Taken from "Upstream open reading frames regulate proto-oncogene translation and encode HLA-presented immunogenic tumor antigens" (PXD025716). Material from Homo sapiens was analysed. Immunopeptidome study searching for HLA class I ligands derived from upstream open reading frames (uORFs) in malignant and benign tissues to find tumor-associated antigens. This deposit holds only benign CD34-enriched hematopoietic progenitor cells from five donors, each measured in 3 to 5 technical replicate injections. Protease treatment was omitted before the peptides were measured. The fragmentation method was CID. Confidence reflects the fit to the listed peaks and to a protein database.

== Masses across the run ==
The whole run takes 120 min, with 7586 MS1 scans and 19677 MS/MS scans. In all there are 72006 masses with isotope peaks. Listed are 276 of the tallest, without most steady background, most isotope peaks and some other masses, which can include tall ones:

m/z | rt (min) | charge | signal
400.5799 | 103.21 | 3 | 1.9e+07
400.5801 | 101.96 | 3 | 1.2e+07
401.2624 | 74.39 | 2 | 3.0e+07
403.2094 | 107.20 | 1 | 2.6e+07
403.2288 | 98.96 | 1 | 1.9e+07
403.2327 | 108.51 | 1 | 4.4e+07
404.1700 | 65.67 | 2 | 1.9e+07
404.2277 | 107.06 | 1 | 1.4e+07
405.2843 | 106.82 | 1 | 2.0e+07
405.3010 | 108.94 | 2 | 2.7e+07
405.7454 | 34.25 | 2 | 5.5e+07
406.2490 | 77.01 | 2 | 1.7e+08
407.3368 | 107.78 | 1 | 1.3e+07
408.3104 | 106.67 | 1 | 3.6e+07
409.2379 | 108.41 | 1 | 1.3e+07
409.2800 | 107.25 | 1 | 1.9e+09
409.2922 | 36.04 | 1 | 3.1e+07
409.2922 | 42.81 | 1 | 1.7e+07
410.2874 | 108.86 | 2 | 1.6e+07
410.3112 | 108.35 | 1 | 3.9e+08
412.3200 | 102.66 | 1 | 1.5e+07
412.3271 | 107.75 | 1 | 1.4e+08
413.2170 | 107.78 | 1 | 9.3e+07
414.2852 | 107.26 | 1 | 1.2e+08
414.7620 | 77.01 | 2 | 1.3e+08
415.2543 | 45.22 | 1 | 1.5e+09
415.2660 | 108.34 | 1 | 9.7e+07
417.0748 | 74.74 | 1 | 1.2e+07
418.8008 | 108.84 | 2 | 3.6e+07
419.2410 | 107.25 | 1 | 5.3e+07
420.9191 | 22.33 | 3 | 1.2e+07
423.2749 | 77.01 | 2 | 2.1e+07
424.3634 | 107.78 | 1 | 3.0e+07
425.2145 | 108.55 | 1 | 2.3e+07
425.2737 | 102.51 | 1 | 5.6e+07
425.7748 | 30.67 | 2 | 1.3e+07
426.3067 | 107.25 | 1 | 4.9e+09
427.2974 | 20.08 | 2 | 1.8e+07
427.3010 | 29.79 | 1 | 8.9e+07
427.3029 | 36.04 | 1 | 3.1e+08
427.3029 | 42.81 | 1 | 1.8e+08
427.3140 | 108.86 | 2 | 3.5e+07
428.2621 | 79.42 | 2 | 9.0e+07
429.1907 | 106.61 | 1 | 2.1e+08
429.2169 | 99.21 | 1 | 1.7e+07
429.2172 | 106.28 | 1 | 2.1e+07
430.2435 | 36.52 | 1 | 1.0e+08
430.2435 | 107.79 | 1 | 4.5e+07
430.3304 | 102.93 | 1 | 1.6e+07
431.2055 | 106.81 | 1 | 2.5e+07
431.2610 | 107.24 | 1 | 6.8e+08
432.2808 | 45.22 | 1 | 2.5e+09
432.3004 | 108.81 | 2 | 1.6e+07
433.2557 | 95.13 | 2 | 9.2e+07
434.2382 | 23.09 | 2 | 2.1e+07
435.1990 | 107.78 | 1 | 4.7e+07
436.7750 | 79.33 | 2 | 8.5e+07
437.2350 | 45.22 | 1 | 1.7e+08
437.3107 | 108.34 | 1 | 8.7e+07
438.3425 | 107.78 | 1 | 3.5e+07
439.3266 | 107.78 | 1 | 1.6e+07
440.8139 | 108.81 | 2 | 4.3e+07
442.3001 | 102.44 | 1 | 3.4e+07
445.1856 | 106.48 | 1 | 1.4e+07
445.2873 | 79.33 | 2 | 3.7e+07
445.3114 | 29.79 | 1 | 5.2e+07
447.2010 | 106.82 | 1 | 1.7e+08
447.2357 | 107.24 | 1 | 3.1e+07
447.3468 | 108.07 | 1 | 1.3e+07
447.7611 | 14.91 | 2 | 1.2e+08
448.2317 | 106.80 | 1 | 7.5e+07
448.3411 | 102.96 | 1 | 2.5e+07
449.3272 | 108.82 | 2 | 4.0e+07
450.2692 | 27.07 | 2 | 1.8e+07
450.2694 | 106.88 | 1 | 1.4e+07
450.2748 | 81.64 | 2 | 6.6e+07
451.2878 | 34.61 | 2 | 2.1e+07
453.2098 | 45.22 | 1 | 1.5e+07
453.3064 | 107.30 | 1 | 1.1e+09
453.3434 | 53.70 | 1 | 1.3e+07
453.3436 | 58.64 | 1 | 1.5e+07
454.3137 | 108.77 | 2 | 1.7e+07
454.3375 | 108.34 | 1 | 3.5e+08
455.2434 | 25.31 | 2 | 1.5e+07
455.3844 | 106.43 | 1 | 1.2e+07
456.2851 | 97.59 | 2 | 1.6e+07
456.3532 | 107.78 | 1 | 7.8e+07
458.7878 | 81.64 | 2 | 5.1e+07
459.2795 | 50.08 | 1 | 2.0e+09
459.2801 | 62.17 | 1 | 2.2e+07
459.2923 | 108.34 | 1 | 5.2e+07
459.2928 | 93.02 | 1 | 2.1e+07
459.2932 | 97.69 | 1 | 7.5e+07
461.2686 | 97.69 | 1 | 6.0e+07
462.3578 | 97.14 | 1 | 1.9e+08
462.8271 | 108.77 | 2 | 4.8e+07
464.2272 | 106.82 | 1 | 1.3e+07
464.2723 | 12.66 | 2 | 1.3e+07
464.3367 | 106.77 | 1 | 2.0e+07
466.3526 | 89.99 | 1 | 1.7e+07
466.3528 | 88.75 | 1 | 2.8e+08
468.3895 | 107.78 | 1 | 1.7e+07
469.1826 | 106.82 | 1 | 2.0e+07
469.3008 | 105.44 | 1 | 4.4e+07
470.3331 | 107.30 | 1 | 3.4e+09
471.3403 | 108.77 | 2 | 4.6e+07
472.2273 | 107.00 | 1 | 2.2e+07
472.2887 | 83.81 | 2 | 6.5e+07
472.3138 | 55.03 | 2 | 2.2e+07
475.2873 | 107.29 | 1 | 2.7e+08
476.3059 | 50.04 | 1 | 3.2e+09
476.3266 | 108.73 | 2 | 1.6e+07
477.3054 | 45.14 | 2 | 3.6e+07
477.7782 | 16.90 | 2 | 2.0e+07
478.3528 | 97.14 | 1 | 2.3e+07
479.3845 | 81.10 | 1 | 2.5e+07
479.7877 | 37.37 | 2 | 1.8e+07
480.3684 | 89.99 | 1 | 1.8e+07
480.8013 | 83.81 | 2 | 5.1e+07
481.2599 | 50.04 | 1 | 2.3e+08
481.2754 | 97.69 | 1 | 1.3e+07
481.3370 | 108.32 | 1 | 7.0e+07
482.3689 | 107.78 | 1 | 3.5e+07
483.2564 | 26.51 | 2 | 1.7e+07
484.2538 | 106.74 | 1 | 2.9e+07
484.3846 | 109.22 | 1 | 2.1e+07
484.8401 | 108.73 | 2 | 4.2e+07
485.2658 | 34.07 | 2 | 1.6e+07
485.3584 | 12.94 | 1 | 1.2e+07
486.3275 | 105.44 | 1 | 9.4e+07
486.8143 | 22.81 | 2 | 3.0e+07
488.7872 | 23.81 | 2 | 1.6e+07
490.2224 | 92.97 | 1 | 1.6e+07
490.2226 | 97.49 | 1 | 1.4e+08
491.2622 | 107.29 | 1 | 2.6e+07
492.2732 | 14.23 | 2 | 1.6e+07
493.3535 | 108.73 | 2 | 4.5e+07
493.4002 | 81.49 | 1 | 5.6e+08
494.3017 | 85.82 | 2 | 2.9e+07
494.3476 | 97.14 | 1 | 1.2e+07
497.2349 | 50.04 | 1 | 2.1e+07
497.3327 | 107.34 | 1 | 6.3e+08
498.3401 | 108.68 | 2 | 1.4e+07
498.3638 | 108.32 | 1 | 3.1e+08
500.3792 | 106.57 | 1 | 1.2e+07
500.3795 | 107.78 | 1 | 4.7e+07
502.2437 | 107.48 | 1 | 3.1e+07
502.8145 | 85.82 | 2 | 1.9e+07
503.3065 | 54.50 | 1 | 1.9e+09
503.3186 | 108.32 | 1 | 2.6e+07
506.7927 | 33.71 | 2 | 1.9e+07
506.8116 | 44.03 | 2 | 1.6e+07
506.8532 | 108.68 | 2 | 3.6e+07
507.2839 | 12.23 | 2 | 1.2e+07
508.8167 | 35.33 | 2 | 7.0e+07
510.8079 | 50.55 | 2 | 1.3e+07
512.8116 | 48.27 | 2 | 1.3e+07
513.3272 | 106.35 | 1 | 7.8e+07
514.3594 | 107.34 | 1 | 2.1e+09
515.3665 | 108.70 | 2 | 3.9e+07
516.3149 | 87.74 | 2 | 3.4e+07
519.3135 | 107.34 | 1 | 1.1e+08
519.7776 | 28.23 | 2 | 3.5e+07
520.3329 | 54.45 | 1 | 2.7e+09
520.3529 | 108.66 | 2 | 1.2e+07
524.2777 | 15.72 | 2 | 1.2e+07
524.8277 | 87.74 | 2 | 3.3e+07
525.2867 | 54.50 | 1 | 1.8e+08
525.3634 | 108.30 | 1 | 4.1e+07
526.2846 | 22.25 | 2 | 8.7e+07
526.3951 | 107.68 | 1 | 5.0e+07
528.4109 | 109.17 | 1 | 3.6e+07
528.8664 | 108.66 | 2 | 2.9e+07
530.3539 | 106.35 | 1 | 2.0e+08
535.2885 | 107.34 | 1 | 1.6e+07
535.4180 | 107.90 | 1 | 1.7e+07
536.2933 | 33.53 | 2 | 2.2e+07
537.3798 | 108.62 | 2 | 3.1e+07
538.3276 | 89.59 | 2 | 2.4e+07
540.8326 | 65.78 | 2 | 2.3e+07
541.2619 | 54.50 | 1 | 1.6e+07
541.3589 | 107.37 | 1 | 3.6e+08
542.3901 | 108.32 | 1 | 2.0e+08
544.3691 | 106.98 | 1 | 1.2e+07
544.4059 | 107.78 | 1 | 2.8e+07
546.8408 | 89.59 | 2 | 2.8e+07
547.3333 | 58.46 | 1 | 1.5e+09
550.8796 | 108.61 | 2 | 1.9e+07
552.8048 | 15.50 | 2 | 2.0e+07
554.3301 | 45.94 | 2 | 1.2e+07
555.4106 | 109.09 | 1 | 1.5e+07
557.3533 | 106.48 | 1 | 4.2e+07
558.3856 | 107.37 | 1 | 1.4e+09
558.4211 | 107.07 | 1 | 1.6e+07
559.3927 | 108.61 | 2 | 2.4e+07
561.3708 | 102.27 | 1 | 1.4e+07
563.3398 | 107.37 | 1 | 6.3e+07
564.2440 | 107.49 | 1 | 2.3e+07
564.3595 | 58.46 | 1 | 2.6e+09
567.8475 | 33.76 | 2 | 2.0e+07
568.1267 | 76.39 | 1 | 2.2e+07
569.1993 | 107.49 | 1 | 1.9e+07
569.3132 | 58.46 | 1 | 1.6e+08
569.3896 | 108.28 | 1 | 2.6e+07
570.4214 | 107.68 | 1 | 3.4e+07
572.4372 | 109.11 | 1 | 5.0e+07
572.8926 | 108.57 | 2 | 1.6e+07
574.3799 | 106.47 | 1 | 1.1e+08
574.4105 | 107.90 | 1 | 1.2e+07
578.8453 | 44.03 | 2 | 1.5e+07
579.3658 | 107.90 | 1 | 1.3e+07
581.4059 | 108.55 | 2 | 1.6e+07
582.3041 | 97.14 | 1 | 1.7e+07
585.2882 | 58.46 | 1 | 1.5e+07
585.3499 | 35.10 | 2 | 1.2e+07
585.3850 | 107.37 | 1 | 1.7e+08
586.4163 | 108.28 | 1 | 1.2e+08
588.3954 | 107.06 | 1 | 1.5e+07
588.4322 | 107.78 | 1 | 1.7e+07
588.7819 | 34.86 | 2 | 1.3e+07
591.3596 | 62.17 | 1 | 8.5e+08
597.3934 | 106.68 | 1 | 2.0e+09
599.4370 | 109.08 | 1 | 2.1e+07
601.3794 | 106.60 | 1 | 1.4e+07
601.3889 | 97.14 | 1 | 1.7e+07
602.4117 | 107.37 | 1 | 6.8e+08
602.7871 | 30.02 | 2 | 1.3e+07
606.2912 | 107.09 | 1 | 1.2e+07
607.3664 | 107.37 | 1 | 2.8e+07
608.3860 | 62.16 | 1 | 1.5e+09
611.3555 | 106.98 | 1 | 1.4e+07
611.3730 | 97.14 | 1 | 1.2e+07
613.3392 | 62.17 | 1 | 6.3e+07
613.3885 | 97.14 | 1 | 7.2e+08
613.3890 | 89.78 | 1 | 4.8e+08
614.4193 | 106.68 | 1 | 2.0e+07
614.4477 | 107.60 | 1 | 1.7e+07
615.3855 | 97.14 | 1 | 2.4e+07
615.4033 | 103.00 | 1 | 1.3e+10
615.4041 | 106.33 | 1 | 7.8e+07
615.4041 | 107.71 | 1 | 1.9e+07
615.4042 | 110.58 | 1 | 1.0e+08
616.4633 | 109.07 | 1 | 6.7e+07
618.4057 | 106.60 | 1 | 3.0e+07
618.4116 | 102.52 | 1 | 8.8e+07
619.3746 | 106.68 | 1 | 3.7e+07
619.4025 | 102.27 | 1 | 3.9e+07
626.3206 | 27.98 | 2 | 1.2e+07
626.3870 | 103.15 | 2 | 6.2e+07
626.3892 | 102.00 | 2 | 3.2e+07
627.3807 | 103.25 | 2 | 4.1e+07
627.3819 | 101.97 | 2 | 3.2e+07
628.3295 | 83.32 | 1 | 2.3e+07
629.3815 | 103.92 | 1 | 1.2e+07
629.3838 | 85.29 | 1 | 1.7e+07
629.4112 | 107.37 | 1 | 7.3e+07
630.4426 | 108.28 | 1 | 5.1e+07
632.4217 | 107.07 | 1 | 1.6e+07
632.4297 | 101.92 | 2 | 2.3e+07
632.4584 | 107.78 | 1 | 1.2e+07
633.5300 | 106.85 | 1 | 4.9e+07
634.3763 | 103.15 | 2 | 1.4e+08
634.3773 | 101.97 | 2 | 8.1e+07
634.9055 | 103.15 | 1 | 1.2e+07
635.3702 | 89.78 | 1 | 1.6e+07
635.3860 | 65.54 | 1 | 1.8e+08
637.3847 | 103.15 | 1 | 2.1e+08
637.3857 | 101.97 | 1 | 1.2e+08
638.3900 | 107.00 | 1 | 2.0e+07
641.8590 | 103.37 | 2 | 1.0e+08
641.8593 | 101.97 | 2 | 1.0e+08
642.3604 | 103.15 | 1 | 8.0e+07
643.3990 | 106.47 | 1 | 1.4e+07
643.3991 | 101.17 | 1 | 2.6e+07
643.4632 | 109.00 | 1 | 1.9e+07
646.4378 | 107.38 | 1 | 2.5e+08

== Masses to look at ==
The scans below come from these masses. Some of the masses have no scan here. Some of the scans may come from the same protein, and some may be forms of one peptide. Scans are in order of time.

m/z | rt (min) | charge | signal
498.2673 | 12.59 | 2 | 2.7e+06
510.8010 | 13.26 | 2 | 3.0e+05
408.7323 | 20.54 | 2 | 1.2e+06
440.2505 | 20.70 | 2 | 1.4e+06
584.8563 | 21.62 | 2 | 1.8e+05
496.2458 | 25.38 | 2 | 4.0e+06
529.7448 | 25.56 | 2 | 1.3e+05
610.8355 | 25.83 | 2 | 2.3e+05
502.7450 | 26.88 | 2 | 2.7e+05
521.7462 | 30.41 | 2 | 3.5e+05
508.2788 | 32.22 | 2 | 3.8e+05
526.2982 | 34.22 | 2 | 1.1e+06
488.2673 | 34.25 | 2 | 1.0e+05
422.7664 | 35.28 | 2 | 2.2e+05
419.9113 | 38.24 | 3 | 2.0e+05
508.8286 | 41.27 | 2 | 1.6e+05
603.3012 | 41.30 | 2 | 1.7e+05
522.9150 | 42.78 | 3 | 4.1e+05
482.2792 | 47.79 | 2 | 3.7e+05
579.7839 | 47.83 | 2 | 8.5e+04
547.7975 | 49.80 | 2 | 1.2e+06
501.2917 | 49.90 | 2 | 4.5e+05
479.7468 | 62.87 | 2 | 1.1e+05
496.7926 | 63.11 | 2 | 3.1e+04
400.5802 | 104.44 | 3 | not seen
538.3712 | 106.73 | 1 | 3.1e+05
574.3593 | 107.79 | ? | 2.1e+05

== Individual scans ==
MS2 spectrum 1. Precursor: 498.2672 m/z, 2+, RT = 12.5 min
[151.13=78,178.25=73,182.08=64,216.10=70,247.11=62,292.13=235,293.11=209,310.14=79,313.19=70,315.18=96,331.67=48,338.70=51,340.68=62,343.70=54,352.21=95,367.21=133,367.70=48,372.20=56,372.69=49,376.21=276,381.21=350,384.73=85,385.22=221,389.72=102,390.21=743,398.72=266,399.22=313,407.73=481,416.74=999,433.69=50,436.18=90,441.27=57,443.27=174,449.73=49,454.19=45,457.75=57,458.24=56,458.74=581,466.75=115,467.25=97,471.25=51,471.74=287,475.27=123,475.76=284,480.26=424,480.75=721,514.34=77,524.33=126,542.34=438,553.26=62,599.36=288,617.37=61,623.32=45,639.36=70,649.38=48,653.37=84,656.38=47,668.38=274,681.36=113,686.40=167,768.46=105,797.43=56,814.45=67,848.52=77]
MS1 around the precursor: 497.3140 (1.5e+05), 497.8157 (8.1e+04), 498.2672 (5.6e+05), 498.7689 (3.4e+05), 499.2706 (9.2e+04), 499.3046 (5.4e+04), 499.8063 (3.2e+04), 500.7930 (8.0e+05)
Best candidate: GTRKVGSQY, 0.99
Protein: Complement factor B (CFB, P00751)
Matched peaks: y1 = 182.08 | y2 = 310.14 | y4 = 454.19 | y5 = 553.26 | y6 = 681.36 | b3 = 315.18 | b4 = 443.27 | b5 = 542.34 | b6 = 599.36 | b7 = 686.40 | b7++ = 343.70 | b8 = 814.45 | b8++ = 407.73 | y2-H2O = 292.13 | y2-NH3 = 293.11 | y4-H2O = 436.18 | b5-H2O = 524.33 | b7-H2O = 668.38 | b8-NH3 = 797.43 | b8-H2O++ = 398.72 | b8-NH3++ = 399.22 | a5 = 514.34

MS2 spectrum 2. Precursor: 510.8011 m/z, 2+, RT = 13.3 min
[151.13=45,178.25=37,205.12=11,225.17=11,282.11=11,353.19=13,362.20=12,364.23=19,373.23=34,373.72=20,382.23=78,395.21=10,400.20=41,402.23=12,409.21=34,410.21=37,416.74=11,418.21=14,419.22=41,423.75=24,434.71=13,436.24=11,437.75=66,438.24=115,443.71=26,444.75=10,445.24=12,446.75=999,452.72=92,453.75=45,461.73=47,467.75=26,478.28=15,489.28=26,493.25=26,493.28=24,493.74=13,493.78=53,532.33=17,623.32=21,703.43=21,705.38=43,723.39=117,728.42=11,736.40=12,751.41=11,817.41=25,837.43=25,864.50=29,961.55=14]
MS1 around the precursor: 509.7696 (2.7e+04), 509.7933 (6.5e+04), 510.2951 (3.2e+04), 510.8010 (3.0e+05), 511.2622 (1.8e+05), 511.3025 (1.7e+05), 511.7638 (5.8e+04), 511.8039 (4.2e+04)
Best candidate: RLYVGREK, 0.90
Protein: Melanoma inhibitory activity protein 2 (MIA2, Q96PC5)
Matched peaks: y4 = 489.28 | y6 = 751.41 | y7 = 864.50 | b4 = 532.33 | b6++ = 373.23 | b7++ = 437.75 | y7-H2O++ = 423.75 | b6-NH3 = 728.42
Probably co-isolated: SPNPARGHSV, charge 2, m/z 511.26; its peaks: y2 = 205.12 | b6 = 623.32 | y7 = 723.39 | b8 = 817.41 | y8 = 837.43

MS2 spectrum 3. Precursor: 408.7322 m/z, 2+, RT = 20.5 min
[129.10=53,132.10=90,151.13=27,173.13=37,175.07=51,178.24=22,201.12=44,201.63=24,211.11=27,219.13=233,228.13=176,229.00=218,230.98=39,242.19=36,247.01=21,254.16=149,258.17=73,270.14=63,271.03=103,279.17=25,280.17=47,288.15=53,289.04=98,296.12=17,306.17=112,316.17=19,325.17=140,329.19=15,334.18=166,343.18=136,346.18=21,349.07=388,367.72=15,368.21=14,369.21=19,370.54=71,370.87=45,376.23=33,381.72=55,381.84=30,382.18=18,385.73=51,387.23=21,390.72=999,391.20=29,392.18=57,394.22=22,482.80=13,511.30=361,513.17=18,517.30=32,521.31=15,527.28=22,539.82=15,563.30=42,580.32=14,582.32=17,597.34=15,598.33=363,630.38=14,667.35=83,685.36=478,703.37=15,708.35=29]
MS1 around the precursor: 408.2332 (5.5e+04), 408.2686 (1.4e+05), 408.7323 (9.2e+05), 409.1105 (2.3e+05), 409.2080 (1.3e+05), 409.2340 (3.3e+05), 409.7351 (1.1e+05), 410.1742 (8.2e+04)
Best candidate: RPGTVSSL, 0.95
Protein: Protein DEK (DEK, P35659)
Matched peaks: y1 = 132.10 | y2 = 219.13 | y3 = 306.17 | y6 = 563.30 | b2 = 254.16 | b5 = 511.30 | b6 = 598.33 | b7 = 685.36 | b7++ = 343.18 | y2-H2O = 201.12 | y3-H2O = 288.15 | y4-H2O = 387.23 | b4-H2O = 394.22 | b6-H2O = 580.32 | b7-H2O = 667.35 | b7-H2O++ = 334.18 | int SS = 175.07

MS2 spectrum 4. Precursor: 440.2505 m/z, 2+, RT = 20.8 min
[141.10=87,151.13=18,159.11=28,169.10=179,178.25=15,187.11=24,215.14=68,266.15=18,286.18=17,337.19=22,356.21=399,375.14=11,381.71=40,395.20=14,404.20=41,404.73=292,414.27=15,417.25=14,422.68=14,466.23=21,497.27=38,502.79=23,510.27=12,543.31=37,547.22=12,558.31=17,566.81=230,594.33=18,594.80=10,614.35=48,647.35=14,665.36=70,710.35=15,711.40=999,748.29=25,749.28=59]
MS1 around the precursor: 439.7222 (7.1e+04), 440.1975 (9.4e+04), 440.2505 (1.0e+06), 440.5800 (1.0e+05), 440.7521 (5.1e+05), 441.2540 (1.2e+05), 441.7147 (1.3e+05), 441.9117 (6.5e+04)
Best candidate: APPAEKAPV, 0.99
Protein: Histone H1.2 (H1-2, P16403)
Matched peaks: y2 = 215.14 | y3 = 286.18 | y4 = 414.27 | y5 = 543.31 | y6 = 614.35 | y7 = 711.40 | y7++ = 356.21 | y8++ = 404.73 | b2 = 169.10 | b3 = 266.15 | b4 = 337.19 | b5 = 466.23 | b7 = 665.36 | b8++ = 381.71 | b7-H2O = 647.35 | a2 = 141.10 | int PAEKA = 497.27

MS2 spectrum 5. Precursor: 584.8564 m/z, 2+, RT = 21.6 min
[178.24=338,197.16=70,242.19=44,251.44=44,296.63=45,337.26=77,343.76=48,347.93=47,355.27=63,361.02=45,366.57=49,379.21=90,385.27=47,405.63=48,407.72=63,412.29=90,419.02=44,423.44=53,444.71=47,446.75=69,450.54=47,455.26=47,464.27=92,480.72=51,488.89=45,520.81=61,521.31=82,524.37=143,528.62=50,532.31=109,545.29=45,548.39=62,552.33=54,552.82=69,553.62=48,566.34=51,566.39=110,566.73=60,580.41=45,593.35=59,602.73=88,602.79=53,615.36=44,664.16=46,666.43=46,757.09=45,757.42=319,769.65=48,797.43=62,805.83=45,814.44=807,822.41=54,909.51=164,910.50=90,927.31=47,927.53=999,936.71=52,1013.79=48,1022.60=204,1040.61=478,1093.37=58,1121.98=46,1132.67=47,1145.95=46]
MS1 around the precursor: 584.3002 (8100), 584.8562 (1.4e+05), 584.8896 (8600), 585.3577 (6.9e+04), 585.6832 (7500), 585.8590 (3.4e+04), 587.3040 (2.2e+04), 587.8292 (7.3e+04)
Best candidate: KILGPQGNTIK, 0.99
Protein: KH domain-containing, RNA-binding, signal transduction-associated protein 1 (KHDRBS1, Q07666)
Matched peaks: y5 = 532.31 | y7 = 757.42 | y7++ = 379.21 | y8 = 814.44 | y8++ = 407.72 | y9 = 927.53 | y9++ = 464.27 | y10 = 1040.61 | y10++ = 520.81 | b2 = 242.19 | b3 = 355.27 | b4 = 412.29 | b9 = 909.51 | b9++ = 455.26 | b10 = 1022.60 | y9-NH3 = 910.50 | b3-H2O = 337.26 | b9-NH3++ = 446.75

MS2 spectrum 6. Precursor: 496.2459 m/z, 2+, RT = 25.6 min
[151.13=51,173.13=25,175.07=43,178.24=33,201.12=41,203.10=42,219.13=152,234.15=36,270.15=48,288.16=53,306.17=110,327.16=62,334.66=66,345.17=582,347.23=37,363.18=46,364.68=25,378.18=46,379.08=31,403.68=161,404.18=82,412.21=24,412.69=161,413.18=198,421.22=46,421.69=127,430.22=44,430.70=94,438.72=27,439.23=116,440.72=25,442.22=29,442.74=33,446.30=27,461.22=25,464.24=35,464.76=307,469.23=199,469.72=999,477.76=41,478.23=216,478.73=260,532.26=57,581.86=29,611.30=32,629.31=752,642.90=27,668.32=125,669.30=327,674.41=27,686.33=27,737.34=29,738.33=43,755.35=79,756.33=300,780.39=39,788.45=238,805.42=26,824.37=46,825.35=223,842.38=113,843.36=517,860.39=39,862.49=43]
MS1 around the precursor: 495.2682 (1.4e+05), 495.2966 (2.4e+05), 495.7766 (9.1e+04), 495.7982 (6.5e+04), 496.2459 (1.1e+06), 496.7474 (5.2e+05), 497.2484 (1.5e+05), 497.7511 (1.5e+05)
Best candidate: QPHPPESSL, 0.99
Protein: Transcriptional regulator ERG (ERG, P11308)
Matched peaks: y2 = 219.13 | y3 = 306.17 | y5 = 532.26 | y6 = 629.31 | b3 = 363.18 | b6 = 686.33 | b8 = 860.39 | b8++ = 430.70 | y2-H2O = 201.12 | y3-H2O = 288.16 | y6-H2O = 611.30 | b3-H2O = 345.17 | b4-H2O = 442.22 | b6-H2O = 668.32 | b6-NH3 = 669.30 | b6-H2O++ = 334.66 | b7-H2O = 755.35 | b7-NH3 = 756.33 | b7-H2O++ = 378.18 | b8-H2O = 842.38 | b8-NH3 = 843.36 | b8-H2O++ = 421.69 | int SS = 175.07 | int HPPE = 461.22

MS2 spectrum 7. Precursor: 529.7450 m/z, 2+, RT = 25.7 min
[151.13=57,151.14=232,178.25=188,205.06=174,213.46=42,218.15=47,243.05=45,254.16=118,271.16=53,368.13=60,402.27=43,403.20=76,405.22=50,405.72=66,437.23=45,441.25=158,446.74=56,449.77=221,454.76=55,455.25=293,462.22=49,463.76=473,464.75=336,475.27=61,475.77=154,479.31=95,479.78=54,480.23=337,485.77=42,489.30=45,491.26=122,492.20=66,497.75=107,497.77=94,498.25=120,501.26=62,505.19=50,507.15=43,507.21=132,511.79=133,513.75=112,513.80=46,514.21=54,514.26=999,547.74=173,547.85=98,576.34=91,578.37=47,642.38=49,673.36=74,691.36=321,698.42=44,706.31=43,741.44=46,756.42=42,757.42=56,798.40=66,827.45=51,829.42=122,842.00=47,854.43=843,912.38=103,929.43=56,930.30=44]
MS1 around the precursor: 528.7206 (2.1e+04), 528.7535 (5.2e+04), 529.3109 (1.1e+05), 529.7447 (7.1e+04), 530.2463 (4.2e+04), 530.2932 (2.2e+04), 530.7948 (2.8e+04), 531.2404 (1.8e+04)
Best candidate: GM(+15.99)YDSSLAAK, 0.99
Protein: Peroxisomal acyl-coenzyme A oxidase 3 (ACOX3, O15254)
Matched peaks: y2 = 218.15 | y4 = 402.27 | y5 = 489.30 | y6 = 576.34 | y7 = 691.36 | y8 = 854.43 | b2 = 205.06 | b3 = 368.13 | b9 = 912.38 | b7-CH4SO = 706.31 | p-CH4SO++ = 497.75 | p-CH4SO++ 13C = 498.25

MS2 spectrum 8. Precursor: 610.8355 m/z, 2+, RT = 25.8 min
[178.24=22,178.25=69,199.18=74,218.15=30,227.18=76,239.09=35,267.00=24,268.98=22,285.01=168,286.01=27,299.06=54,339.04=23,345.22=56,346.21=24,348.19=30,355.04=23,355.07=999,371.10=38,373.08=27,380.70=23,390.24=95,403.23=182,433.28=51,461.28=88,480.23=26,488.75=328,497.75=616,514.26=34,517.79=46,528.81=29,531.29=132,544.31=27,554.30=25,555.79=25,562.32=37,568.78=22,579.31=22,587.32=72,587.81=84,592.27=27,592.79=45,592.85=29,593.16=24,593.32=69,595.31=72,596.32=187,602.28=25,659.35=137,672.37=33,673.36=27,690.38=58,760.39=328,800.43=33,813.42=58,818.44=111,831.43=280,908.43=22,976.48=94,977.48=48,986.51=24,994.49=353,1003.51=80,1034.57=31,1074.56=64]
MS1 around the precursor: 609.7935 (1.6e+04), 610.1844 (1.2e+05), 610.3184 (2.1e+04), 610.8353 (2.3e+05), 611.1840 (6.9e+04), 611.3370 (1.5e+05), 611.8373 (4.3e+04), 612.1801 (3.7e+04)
Best candidate: LLYATQQGQAK, 0.99
Protein: Methionine synthase reductase (MTRR, Q9UBK8)
Matched peaks: y2 = 218.15 | y3 = 346.21 | y4 = 403.23 | y5 = 531.29 | y6 = 659.35 | y7 = 760.39 | y7++ = 380.70 | y8 = 831.43 | y9 = 994.49 | y9++ = 497.75 | y10++ = 554.30 | b2 = 227.18 | b3 = 390.24 | b4 = 461.28 | b5 = 562.32 | b6 = 690.38 | b7 = 818.44 | b9 = 1003.51 | b10 = 1074.56 | y5-NH3 = 514.26 | y8-H2O = 813.42 | y9-H2O = 976.48 | y9-NH3 = 977.48 | y9-H2O++ = 488.75 | b5-H2O = 544.31 | b6-H2O = 672.37 | b6-NH3 = 673.36 | b7-H2O = 800.43 | a2 = 199.18 | a4 = 433.28 | int LYA = 348.19

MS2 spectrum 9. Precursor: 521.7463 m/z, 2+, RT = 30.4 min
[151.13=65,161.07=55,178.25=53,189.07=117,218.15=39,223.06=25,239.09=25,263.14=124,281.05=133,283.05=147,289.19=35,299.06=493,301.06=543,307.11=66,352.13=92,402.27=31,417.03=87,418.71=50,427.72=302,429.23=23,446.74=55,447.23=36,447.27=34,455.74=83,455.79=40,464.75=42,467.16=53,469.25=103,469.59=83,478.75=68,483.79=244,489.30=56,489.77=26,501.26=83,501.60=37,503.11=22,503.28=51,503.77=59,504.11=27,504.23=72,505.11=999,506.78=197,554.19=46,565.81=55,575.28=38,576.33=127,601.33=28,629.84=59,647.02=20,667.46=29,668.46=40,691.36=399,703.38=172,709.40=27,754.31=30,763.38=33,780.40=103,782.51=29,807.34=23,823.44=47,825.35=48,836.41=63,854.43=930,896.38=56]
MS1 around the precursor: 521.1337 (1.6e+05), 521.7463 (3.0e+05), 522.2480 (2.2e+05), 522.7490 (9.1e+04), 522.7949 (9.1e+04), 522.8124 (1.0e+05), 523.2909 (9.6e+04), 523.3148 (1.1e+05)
Compared with scan 7, the neutral mass is about 16.00 Da lighter. The peaks in common include scan 7's y2, y4, y5, y6, y7 and y8. Moved by the same mass: scan 7's b2 to 189.07, b3 to 352.13, b9 to 896.38.
Best candidate: GMYDSSLAAK, 0.99
Protein: Peroxisomal acyl-coenzyme A oxidase 3 (ACOX3, O15254)
Matched peaks: y2 = 218.15 | y3 = 289.19 | y4 = 402.27 | y5 = 489.30 | y6 = 576.33 | y7 = 691.36 | y8 = 854.43 | y8++ = 427.72 | b2 = 189.07 | b3 = 352.13 | b4 = 467.16 | b5 = 554.19 | b7 = 754.31 | b8 = 825.35 | b9 = 896.38 | y8-H2O = 836.41 | y8-H2O++ = 418.71 | b8-H2O = 807.34 | a2 = 161.07

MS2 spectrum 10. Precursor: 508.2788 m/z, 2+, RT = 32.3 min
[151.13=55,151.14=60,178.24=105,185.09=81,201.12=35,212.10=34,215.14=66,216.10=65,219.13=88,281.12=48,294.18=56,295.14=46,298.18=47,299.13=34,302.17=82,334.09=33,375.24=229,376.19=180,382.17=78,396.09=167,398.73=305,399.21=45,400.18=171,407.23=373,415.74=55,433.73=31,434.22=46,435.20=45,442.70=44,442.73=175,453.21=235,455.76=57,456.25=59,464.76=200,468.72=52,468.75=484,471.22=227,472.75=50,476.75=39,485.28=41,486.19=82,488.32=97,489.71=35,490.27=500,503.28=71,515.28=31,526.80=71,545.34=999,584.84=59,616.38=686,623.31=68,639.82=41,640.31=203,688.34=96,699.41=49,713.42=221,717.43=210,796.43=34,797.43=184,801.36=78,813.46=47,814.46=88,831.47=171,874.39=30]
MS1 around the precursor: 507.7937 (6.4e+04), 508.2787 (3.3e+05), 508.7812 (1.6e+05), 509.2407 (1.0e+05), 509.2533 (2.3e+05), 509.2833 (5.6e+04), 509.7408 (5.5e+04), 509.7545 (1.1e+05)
Best candidate: SPNTAGLRSL, 0.99
Protein: Dihydroorotate dehydrogenase (quinone), mitochondrial (DHODH, Q02127)
Matched peaks: y2 = 219.13 | y3 = 375.24 | y4 = 488.32 | y5 = 545.34 | y6 = 616.38 | y7 = 717.43 | y8 = 831.47 | y9++ = 464.76 | b2 = 185.09 | b3 = 299.13 | b4 = 400.18 | b5 = 471.22 | b8 = 797.43 | b8++ = 399.21 | b9++ = 442.73 | y2-H2O = 201.12 | y7-H2O = 699.41 | y8-H2O = 813.46 | y8-H2O++ = 407.23 | y9-H2O++ = 455.76 | y9-NH3++ = 456.25 | b3-H2O = 281.12 | b4-H2O = 382.17 | b5-H2O = 453.21 | b7-H2O = 623.31 | b9-H2O++ = 433.73 | int PN = 212.10 | int NT = 216.10

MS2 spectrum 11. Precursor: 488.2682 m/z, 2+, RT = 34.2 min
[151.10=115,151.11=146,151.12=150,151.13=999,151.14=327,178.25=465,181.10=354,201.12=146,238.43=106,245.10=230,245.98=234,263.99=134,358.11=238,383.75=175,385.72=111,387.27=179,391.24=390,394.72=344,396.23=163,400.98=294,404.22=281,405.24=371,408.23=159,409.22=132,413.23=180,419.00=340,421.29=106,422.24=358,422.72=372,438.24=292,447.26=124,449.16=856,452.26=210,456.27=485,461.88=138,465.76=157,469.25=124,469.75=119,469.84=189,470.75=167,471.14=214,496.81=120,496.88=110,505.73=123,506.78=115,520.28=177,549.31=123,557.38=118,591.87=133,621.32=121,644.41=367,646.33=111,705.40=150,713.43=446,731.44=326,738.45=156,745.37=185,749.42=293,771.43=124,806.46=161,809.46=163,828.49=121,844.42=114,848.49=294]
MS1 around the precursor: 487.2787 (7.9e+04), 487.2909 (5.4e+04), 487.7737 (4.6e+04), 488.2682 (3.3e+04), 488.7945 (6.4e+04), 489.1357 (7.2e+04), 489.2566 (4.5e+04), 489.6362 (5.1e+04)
Best candidate: M(+15.99)PSSAVRVL, 0.99
Protein: Sperm-associated antigen 16 protein (SPAG16, Q8N0X2)
Matched peaks: y3 = 387.27 | y5 = 557.38 | y6 = 644.41 | y7 = 731.44 | y8 = 828.49 | b2 = 245.10 | b7 = 745.37 | b8++ = 422.72 | y7-H2O = 713.43 | b2-CH4SO = 181.10 | p-CH4SO++ = 456.27

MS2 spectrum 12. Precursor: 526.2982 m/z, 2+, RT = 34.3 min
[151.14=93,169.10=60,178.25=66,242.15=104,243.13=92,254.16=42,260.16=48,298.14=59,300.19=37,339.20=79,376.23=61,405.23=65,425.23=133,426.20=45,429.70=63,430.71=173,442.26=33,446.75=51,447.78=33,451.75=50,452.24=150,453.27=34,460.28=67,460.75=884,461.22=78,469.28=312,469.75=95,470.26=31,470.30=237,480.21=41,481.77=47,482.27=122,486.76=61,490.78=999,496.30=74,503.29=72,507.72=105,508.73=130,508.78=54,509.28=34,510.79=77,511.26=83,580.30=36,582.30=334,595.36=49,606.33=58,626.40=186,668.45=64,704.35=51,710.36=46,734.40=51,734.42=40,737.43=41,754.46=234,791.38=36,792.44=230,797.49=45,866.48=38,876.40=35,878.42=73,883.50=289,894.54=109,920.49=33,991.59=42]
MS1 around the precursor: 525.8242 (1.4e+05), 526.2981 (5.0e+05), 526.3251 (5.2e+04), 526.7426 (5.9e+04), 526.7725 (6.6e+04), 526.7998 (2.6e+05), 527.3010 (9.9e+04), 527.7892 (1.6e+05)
Best candidate: APEQRPLQL, 0.99
Protein: Apolipoprotein B receptor (APOBR, Q0VD83)
Matched peaks: y2 = 260.16 | y4 = 470.30 | y5 = 626.40 | y6 = 754.46 | y7 = 883.50 | y7++ = 442.26 | y8++ = 490.78 | b2 = 169.10 | b3 = 298.14 | b4 = 426.20 | b5 = 582.30 | b7 = 792.44 | b8 = 920.49 | b8++ = 460.75 | y2-H2O = 242.15 | y2-NH3 = 243.13 | y4-NH3 = 453.27 | y6-NH3 = 737.43 | y8-H2O++ = 481.77 | y8-NH3++ = 482.27 | b8-H2O++ = 451.75 | b8-NH3++ = 452.24 | int PLQ = 339.20 | int PEQR = 511.26
Probably co-isolated: RPELVRPAL, charge 2, m/z 525.82; its peaks: b2 = 254.16 | y3 = 300.19 | b5 = 595.36 | y6 = 668.45 | y7 = 797.49 | y8 = 894.54

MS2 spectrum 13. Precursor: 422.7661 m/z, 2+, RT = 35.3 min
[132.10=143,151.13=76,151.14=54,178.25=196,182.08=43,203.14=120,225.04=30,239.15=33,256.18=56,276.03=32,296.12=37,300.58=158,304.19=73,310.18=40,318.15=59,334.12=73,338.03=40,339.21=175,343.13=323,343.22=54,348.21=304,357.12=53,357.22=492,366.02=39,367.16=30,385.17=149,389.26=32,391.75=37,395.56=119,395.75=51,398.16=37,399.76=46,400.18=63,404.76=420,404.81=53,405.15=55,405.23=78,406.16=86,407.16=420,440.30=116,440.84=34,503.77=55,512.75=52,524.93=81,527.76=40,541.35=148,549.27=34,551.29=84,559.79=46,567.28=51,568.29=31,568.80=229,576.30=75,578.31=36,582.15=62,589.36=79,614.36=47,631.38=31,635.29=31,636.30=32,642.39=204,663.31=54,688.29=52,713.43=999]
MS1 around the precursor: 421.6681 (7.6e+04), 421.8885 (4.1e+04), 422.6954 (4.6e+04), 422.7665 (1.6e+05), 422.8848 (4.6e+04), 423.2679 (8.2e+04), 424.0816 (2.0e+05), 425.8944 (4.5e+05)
Best candidate: VRIATTAL, 0.99
Protein: Lysosomal-associated transmembrane protein 5 (LAPTM5, Q13571)
Matched peaks: y1 = 132.10 | y2 = 203.14 | y3 = 304.19 | y4 = 405.23 | y6 = 589.36 | b2 = 256.18 | b4 = 440.30 | b5 = 541.35 | b6 = 642.39 | b7 = 713.43 | b7++ = 357.22 | b2-NH3 = 239.15 | b7-H2O++ = 348.21

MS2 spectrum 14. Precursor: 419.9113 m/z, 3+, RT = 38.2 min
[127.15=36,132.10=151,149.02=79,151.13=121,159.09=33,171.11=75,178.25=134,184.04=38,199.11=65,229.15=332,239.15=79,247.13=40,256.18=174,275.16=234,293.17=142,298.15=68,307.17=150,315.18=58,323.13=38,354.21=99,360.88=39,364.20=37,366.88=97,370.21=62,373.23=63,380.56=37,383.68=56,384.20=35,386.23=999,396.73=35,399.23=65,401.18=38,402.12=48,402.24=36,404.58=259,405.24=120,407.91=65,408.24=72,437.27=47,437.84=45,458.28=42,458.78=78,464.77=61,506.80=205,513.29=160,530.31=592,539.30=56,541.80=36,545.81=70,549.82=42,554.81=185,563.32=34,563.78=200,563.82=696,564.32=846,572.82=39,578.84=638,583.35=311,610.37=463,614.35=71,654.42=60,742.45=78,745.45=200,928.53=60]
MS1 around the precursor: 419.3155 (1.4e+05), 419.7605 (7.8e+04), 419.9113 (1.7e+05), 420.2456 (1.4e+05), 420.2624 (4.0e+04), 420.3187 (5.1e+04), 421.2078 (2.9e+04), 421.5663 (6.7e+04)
Best candidate: TPWKPSKSTLL, 0.99
Protein: Protein EVI2B (EVI2B, P34910)
Matched peaks: y1 = 132.10 | y7 = 745.45 | y7++ = 373.23 | y8++ = 437.27 | y9++ = 530.31 | y10++ = 578.84 | y10+++ = 386.23 | b2 = 199.11 | b10++ = 563.82 | b10-H2O++ = 554.81 | a2 = 171.11 | int PSKSTL = 614.35 | imm W = 159.09

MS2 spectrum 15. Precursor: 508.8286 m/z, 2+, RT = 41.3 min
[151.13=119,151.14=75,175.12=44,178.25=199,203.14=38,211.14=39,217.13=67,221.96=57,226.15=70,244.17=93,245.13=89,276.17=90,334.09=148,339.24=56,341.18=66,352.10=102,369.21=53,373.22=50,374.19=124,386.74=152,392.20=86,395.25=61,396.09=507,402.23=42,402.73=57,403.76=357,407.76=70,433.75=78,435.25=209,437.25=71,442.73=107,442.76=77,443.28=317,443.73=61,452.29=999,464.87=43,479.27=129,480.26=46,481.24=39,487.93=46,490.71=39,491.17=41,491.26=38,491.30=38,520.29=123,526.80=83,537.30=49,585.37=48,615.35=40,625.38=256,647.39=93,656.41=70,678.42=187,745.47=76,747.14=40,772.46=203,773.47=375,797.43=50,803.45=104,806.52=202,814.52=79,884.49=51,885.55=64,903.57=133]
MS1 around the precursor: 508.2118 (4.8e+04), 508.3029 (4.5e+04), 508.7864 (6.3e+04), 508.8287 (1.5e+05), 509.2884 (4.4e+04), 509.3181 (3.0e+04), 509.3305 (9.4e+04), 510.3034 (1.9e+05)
Best candidate: IPKSKFLAL, 0.99
Protein: Protein 4.1 (EPB41, P11171)
Matched peaks: y2 = 203.14 | y6 = 678.42 | y7 = 806.52 | y7++ = 403.76 | y8 = 903.57 | y8++ = 452.29 | b2 = 211.14 | b3 = 339.24 | b7 = 814.52 | b7++ = 407.76 | b8 = 885.55 | b8++ = 443.28 | y7-NH3++ = 395.25

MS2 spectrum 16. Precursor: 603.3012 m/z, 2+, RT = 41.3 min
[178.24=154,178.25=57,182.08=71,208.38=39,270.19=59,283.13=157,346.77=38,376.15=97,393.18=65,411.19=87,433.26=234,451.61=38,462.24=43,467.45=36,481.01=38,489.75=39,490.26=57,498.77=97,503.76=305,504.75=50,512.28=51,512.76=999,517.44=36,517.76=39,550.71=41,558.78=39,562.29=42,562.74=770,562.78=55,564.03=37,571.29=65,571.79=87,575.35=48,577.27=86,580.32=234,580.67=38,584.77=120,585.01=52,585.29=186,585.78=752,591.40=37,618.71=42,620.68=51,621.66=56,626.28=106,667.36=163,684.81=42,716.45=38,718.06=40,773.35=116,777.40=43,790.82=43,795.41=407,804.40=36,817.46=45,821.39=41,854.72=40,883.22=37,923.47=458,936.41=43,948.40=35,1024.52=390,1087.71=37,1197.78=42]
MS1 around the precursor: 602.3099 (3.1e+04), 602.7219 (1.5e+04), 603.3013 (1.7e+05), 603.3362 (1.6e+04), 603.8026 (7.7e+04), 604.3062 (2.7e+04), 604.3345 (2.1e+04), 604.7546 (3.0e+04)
Best candidate: RLYFSQQTY, 0.99
Protein: ATP-binding cassette sub-family D member 1 (ABCD1, P33897)
Matched peaks: y1 = 182.08 | y2 = 283.13 | y3 = 411.19 | y5 = 626.28 | y6 = 773.35 | y7 = 936.41 | b2 = 270.19 | b3 = 433.26 | b4 = 580.32 | b5 = 667.36 | b6 = 795.41 | b7 = 923.47 | b7++ = 462.24 | b8 = 1024.52 | b8++ = 512.76 | y3-H2O = 393.18 | b6-H2O = 777.40 | b8-H2O++ = 503.76

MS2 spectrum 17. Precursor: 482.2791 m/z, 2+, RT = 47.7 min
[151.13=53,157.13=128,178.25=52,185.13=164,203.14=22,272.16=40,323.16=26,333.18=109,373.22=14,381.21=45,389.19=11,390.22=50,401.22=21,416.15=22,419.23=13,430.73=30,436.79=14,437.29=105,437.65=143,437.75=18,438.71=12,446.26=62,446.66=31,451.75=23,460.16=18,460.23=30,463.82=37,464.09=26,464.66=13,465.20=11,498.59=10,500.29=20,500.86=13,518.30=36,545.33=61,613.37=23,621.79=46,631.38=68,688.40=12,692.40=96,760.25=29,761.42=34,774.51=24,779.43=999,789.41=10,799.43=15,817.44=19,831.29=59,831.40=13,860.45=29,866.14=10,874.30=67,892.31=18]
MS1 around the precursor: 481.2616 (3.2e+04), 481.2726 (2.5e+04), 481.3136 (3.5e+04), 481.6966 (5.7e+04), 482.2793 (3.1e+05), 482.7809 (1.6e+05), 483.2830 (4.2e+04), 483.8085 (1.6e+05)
Best candidate: AISFVLGEK, 0.99
Protein: Structural maintenance of chromosomes protein 1A (SMC1A, Q14683)
Matched peaks: y3 = 333.18 | y4 = 446.26 | y5 = 545.33 | y6 = 692.40 | y7 = 779.43 | y7++ = 390.22 | b2 = 185.13 | b3 = 272.16 | b4 = 419.23 | b5 = 518.30 | b6 = 631.38 | b7 = 688.40 | b8 = 817.44 | y7-H2O = 761.42 | y7-H2O++ = 381.21 | y8-H2O++ = 437.75 | b4-H2O = 401.22 | b5-H2O = 500.29 | b6-H2O = 613.37 | b8-H2O = 799.43 | a2 = 157.13

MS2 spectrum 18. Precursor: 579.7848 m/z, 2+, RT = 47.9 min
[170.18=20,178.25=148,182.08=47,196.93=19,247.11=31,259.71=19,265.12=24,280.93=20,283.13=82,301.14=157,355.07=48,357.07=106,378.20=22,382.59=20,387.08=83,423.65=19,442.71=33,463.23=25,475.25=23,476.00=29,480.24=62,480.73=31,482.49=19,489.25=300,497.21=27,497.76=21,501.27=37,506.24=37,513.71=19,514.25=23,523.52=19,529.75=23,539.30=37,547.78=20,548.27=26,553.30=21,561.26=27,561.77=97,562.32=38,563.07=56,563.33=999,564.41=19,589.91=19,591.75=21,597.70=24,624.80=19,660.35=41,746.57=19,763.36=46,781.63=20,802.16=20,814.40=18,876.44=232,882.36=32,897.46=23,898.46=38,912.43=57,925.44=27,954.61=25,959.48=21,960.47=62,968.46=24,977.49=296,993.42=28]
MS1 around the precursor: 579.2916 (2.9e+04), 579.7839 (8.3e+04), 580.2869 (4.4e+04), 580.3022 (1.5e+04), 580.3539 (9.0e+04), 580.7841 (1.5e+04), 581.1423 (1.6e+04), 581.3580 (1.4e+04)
Best candidate: RVFQECLTY, 0.95
Protein: Serine/threonine-protein phosphatase 2A regulatory subunit B'' subunit gamma (PPP2R3C, Q969Q6)
Matched peaks: y1 = 182.08 | y2 = 283.13 | b5 = 660.35 | b6 = 763.36 | b7 = 876.44 | b8 = 977.49 | b8++ = 489.25 | y2-H2O = 265.12 | y3-H2O = 378.20 | b8-H2O = 959.48 | b8-H2O++ = 480.24 | b8-NH3++ = 480.73

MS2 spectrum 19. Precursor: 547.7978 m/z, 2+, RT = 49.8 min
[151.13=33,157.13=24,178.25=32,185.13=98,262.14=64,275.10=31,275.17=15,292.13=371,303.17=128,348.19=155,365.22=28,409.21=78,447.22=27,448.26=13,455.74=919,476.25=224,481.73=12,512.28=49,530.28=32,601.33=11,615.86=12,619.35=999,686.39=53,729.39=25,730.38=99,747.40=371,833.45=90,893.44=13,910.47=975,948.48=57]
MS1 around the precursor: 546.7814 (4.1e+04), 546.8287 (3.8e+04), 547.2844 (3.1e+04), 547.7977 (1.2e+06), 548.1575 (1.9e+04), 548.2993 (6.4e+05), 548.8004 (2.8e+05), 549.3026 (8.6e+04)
Best candidate: ALYQPLFDK, 0.99
Protein: Nucleosome assembly protein 1-like 4 (NAP1L4, Q99733)
Matched peaks: y2 = 262.14 | y3 = 409.21 | y5 = 619.35 | y6 = 747.40 | y7 = 910.47 | y7++ = 455.74 | y8++ = 512.28 | b2 = 185.13 | b3 = 348.19 | b4 = 476.25 | b6 = 686.39 | b7 = 833.45 | b8 = 948.48 | y5-H2O = 601.33 | y6-H2O = 729.39 | y6-NH3 = 730.38 | y7-NH3 = 893.44 | y7-NH3++ = 447.22 | a2 = 157.13 | a4 = 448.26 | int YQ = 292.13

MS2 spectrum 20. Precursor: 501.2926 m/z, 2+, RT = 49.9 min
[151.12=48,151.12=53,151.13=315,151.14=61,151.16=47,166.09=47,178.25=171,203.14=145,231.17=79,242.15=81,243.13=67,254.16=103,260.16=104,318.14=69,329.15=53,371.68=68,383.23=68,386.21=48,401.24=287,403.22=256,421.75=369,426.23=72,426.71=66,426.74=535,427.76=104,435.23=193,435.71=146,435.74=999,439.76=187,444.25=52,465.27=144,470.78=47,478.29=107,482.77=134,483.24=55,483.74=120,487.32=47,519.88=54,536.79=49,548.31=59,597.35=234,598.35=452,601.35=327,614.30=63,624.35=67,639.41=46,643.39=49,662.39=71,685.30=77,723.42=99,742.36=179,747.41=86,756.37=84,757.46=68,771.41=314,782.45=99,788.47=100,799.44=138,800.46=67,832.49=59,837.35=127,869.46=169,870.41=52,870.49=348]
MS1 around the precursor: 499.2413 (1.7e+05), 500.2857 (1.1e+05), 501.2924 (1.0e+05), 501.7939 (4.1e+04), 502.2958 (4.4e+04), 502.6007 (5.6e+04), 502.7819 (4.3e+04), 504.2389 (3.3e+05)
Best candidate: TPRVFPTAL, 0.95
Protein: Dynein axonemal assembly factor 4 (DNAAF4, Q8WXU2)
Matched peaks: y2 = 203.14 | y4 = 401.24 | y5 = 548.31 | b5 = 601.35 | b7 = 799.44 | b8 = 870.49 | b8++ = 435.74 | y4-H2O = 383.23 | b8-H2O++ = 426.74 | int PRVFP = 597.35

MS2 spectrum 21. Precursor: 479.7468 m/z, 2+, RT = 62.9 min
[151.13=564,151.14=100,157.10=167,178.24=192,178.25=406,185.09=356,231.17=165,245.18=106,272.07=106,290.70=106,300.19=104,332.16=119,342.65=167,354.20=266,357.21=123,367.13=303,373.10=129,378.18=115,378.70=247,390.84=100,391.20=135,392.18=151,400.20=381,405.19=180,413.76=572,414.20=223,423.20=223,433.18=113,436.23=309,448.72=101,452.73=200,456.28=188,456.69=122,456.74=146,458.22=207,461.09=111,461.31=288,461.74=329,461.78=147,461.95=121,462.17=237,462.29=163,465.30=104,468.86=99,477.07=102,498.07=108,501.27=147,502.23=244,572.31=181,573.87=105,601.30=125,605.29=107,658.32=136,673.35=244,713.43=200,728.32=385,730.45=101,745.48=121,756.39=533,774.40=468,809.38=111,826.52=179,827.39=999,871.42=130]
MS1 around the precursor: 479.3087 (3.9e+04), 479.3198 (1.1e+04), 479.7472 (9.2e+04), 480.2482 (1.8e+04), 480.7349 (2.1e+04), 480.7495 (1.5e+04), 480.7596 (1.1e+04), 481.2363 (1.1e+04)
Best candidate: SPTTAASPNL, 0.50; or PSGSSSPNIL, 0.30; or something else, 0.20
Another sequence also explains some of the peaks.
Protein: Homeobox protein DLX-4 (DLX4, Q92988), if the peptide is right
Matched peaks, taking the likeliest candidate: y5 = 501.27 | y6 = 572.31 | y7 = 673.35 | y8 = 774.40 | b2 = 185.09 | b5 = 458.22 | b9 = 827.39 | y8-H2O = 756.39 | b9-H2O = 809.38 | a2 = 157.10

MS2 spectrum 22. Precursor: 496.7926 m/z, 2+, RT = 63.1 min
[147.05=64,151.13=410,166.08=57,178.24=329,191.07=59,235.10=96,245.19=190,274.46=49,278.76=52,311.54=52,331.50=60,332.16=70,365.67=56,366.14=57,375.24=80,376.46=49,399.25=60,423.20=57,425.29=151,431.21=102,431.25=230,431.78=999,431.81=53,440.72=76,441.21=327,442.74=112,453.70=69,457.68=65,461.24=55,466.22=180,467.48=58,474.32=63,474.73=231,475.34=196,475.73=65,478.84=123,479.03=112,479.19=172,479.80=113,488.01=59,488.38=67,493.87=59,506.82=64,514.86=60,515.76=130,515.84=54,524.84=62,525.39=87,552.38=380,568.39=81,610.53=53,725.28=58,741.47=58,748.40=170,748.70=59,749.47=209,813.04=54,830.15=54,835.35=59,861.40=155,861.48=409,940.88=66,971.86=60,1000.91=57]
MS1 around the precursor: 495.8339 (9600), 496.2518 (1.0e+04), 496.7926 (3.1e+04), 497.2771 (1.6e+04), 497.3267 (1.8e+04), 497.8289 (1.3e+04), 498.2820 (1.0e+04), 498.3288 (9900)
Best candidate: SPQQPPLLL, 0.90
Protein: Cyclin-dependent kinase 13 (CDK13, Q14004)
Matched peaks: y2 = 245.19 | y5 = 552.38 | b4 = 441.21 | b7 = 748.40 | b8 = 861.48 | b4-H2O = 423.20

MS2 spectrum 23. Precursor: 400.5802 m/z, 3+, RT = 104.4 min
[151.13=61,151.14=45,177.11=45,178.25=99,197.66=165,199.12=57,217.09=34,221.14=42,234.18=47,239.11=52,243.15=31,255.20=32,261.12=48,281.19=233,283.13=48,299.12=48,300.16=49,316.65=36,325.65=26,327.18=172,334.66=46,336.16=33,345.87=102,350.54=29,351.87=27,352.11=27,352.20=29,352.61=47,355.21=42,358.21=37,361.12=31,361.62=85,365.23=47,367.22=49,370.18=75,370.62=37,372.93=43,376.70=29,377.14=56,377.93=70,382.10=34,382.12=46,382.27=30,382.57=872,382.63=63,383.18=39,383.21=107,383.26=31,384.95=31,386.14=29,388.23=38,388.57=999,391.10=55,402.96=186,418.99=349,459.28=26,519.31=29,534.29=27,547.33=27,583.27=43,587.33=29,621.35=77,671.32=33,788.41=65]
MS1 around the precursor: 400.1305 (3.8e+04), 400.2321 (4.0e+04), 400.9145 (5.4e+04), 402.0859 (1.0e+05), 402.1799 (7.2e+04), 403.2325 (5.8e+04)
Best candidate: unassigned

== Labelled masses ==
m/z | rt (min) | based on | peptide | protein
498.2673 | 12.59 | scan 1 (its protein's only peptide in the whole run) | GTRKVGSQY | CFB (rests on one peptide)
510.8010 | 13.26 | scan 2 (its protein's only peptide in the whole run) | RLYVGREK | MIA2 (rests on one peptide)
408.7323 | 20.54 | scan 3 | RPGTVSSL | DEK
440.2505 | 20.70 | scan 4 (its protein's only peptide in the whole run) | APPAEKAPV | H1-2 (rests on one peptide)
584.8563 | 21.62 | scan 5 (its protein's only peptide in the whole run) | KILGPQGNTIK | KHDRBS1 (rests on one peptide)
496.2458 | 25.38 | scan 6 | QPHPPESSL | ERG
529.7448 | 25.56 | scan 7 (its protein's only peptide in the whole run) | GM(+15.99)YDSSLAAK | ACOX3 (rests on one peptide)
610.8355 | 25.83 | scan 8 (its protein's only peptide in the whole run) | LLYATQQGQAK | MTRR (rests on one peptide)
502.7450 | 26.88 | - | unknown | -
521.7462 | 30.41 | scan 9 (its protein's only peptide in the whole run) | GMYDSSLAAK | ACOX3 (rests on one peptide)
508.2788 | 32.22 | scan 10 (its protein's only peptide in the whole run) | SPNTAGLRSL | DHODH (rests on one peptide)
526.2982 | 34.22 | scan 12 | APEQRPLQL | APOBR
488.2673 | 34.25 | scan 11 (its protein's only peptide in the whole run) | M(+15.99)PSSAVRVL | SPAG16 (rests on one peptide)
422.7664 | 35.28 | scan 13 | VRIATTAL | LAPTM5
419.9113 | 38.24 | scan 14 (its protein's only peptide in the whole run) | TPWKPSKSTLL | EVI2B (rests on one peptide)
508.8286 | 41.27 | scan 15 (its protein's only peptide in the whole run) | IPKSKFLAL | EPB41 (rests on one peptide)
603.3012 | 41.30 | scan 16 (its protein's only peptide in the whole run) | RLYFSQQTY | ABCD1 (rests on one peptide)
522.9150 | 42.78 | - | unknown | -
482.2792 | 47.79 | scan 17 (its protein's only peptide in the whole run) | AISFVLGEK | SMC1A (rests on one peptide)
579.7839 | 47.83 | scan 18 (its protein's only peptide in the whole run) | RVFQECLTY | PPP2R3C (rests on one peptide)
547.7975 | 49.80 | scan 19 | ALYQPLFDK | NAP1L4
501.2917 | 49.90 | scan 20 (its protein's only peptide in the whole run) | TPRVFPTAL | DNAAF4 (rests on one peptide)
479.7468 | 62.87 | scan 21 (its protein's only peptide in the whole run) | SPTTAASPNL (uncertain) | DLX4, if the peptide is right (rests on one peptide)
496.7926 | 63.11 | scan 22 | SPQQPPLLL | CDK13
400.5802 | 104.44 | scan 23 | unknown | -
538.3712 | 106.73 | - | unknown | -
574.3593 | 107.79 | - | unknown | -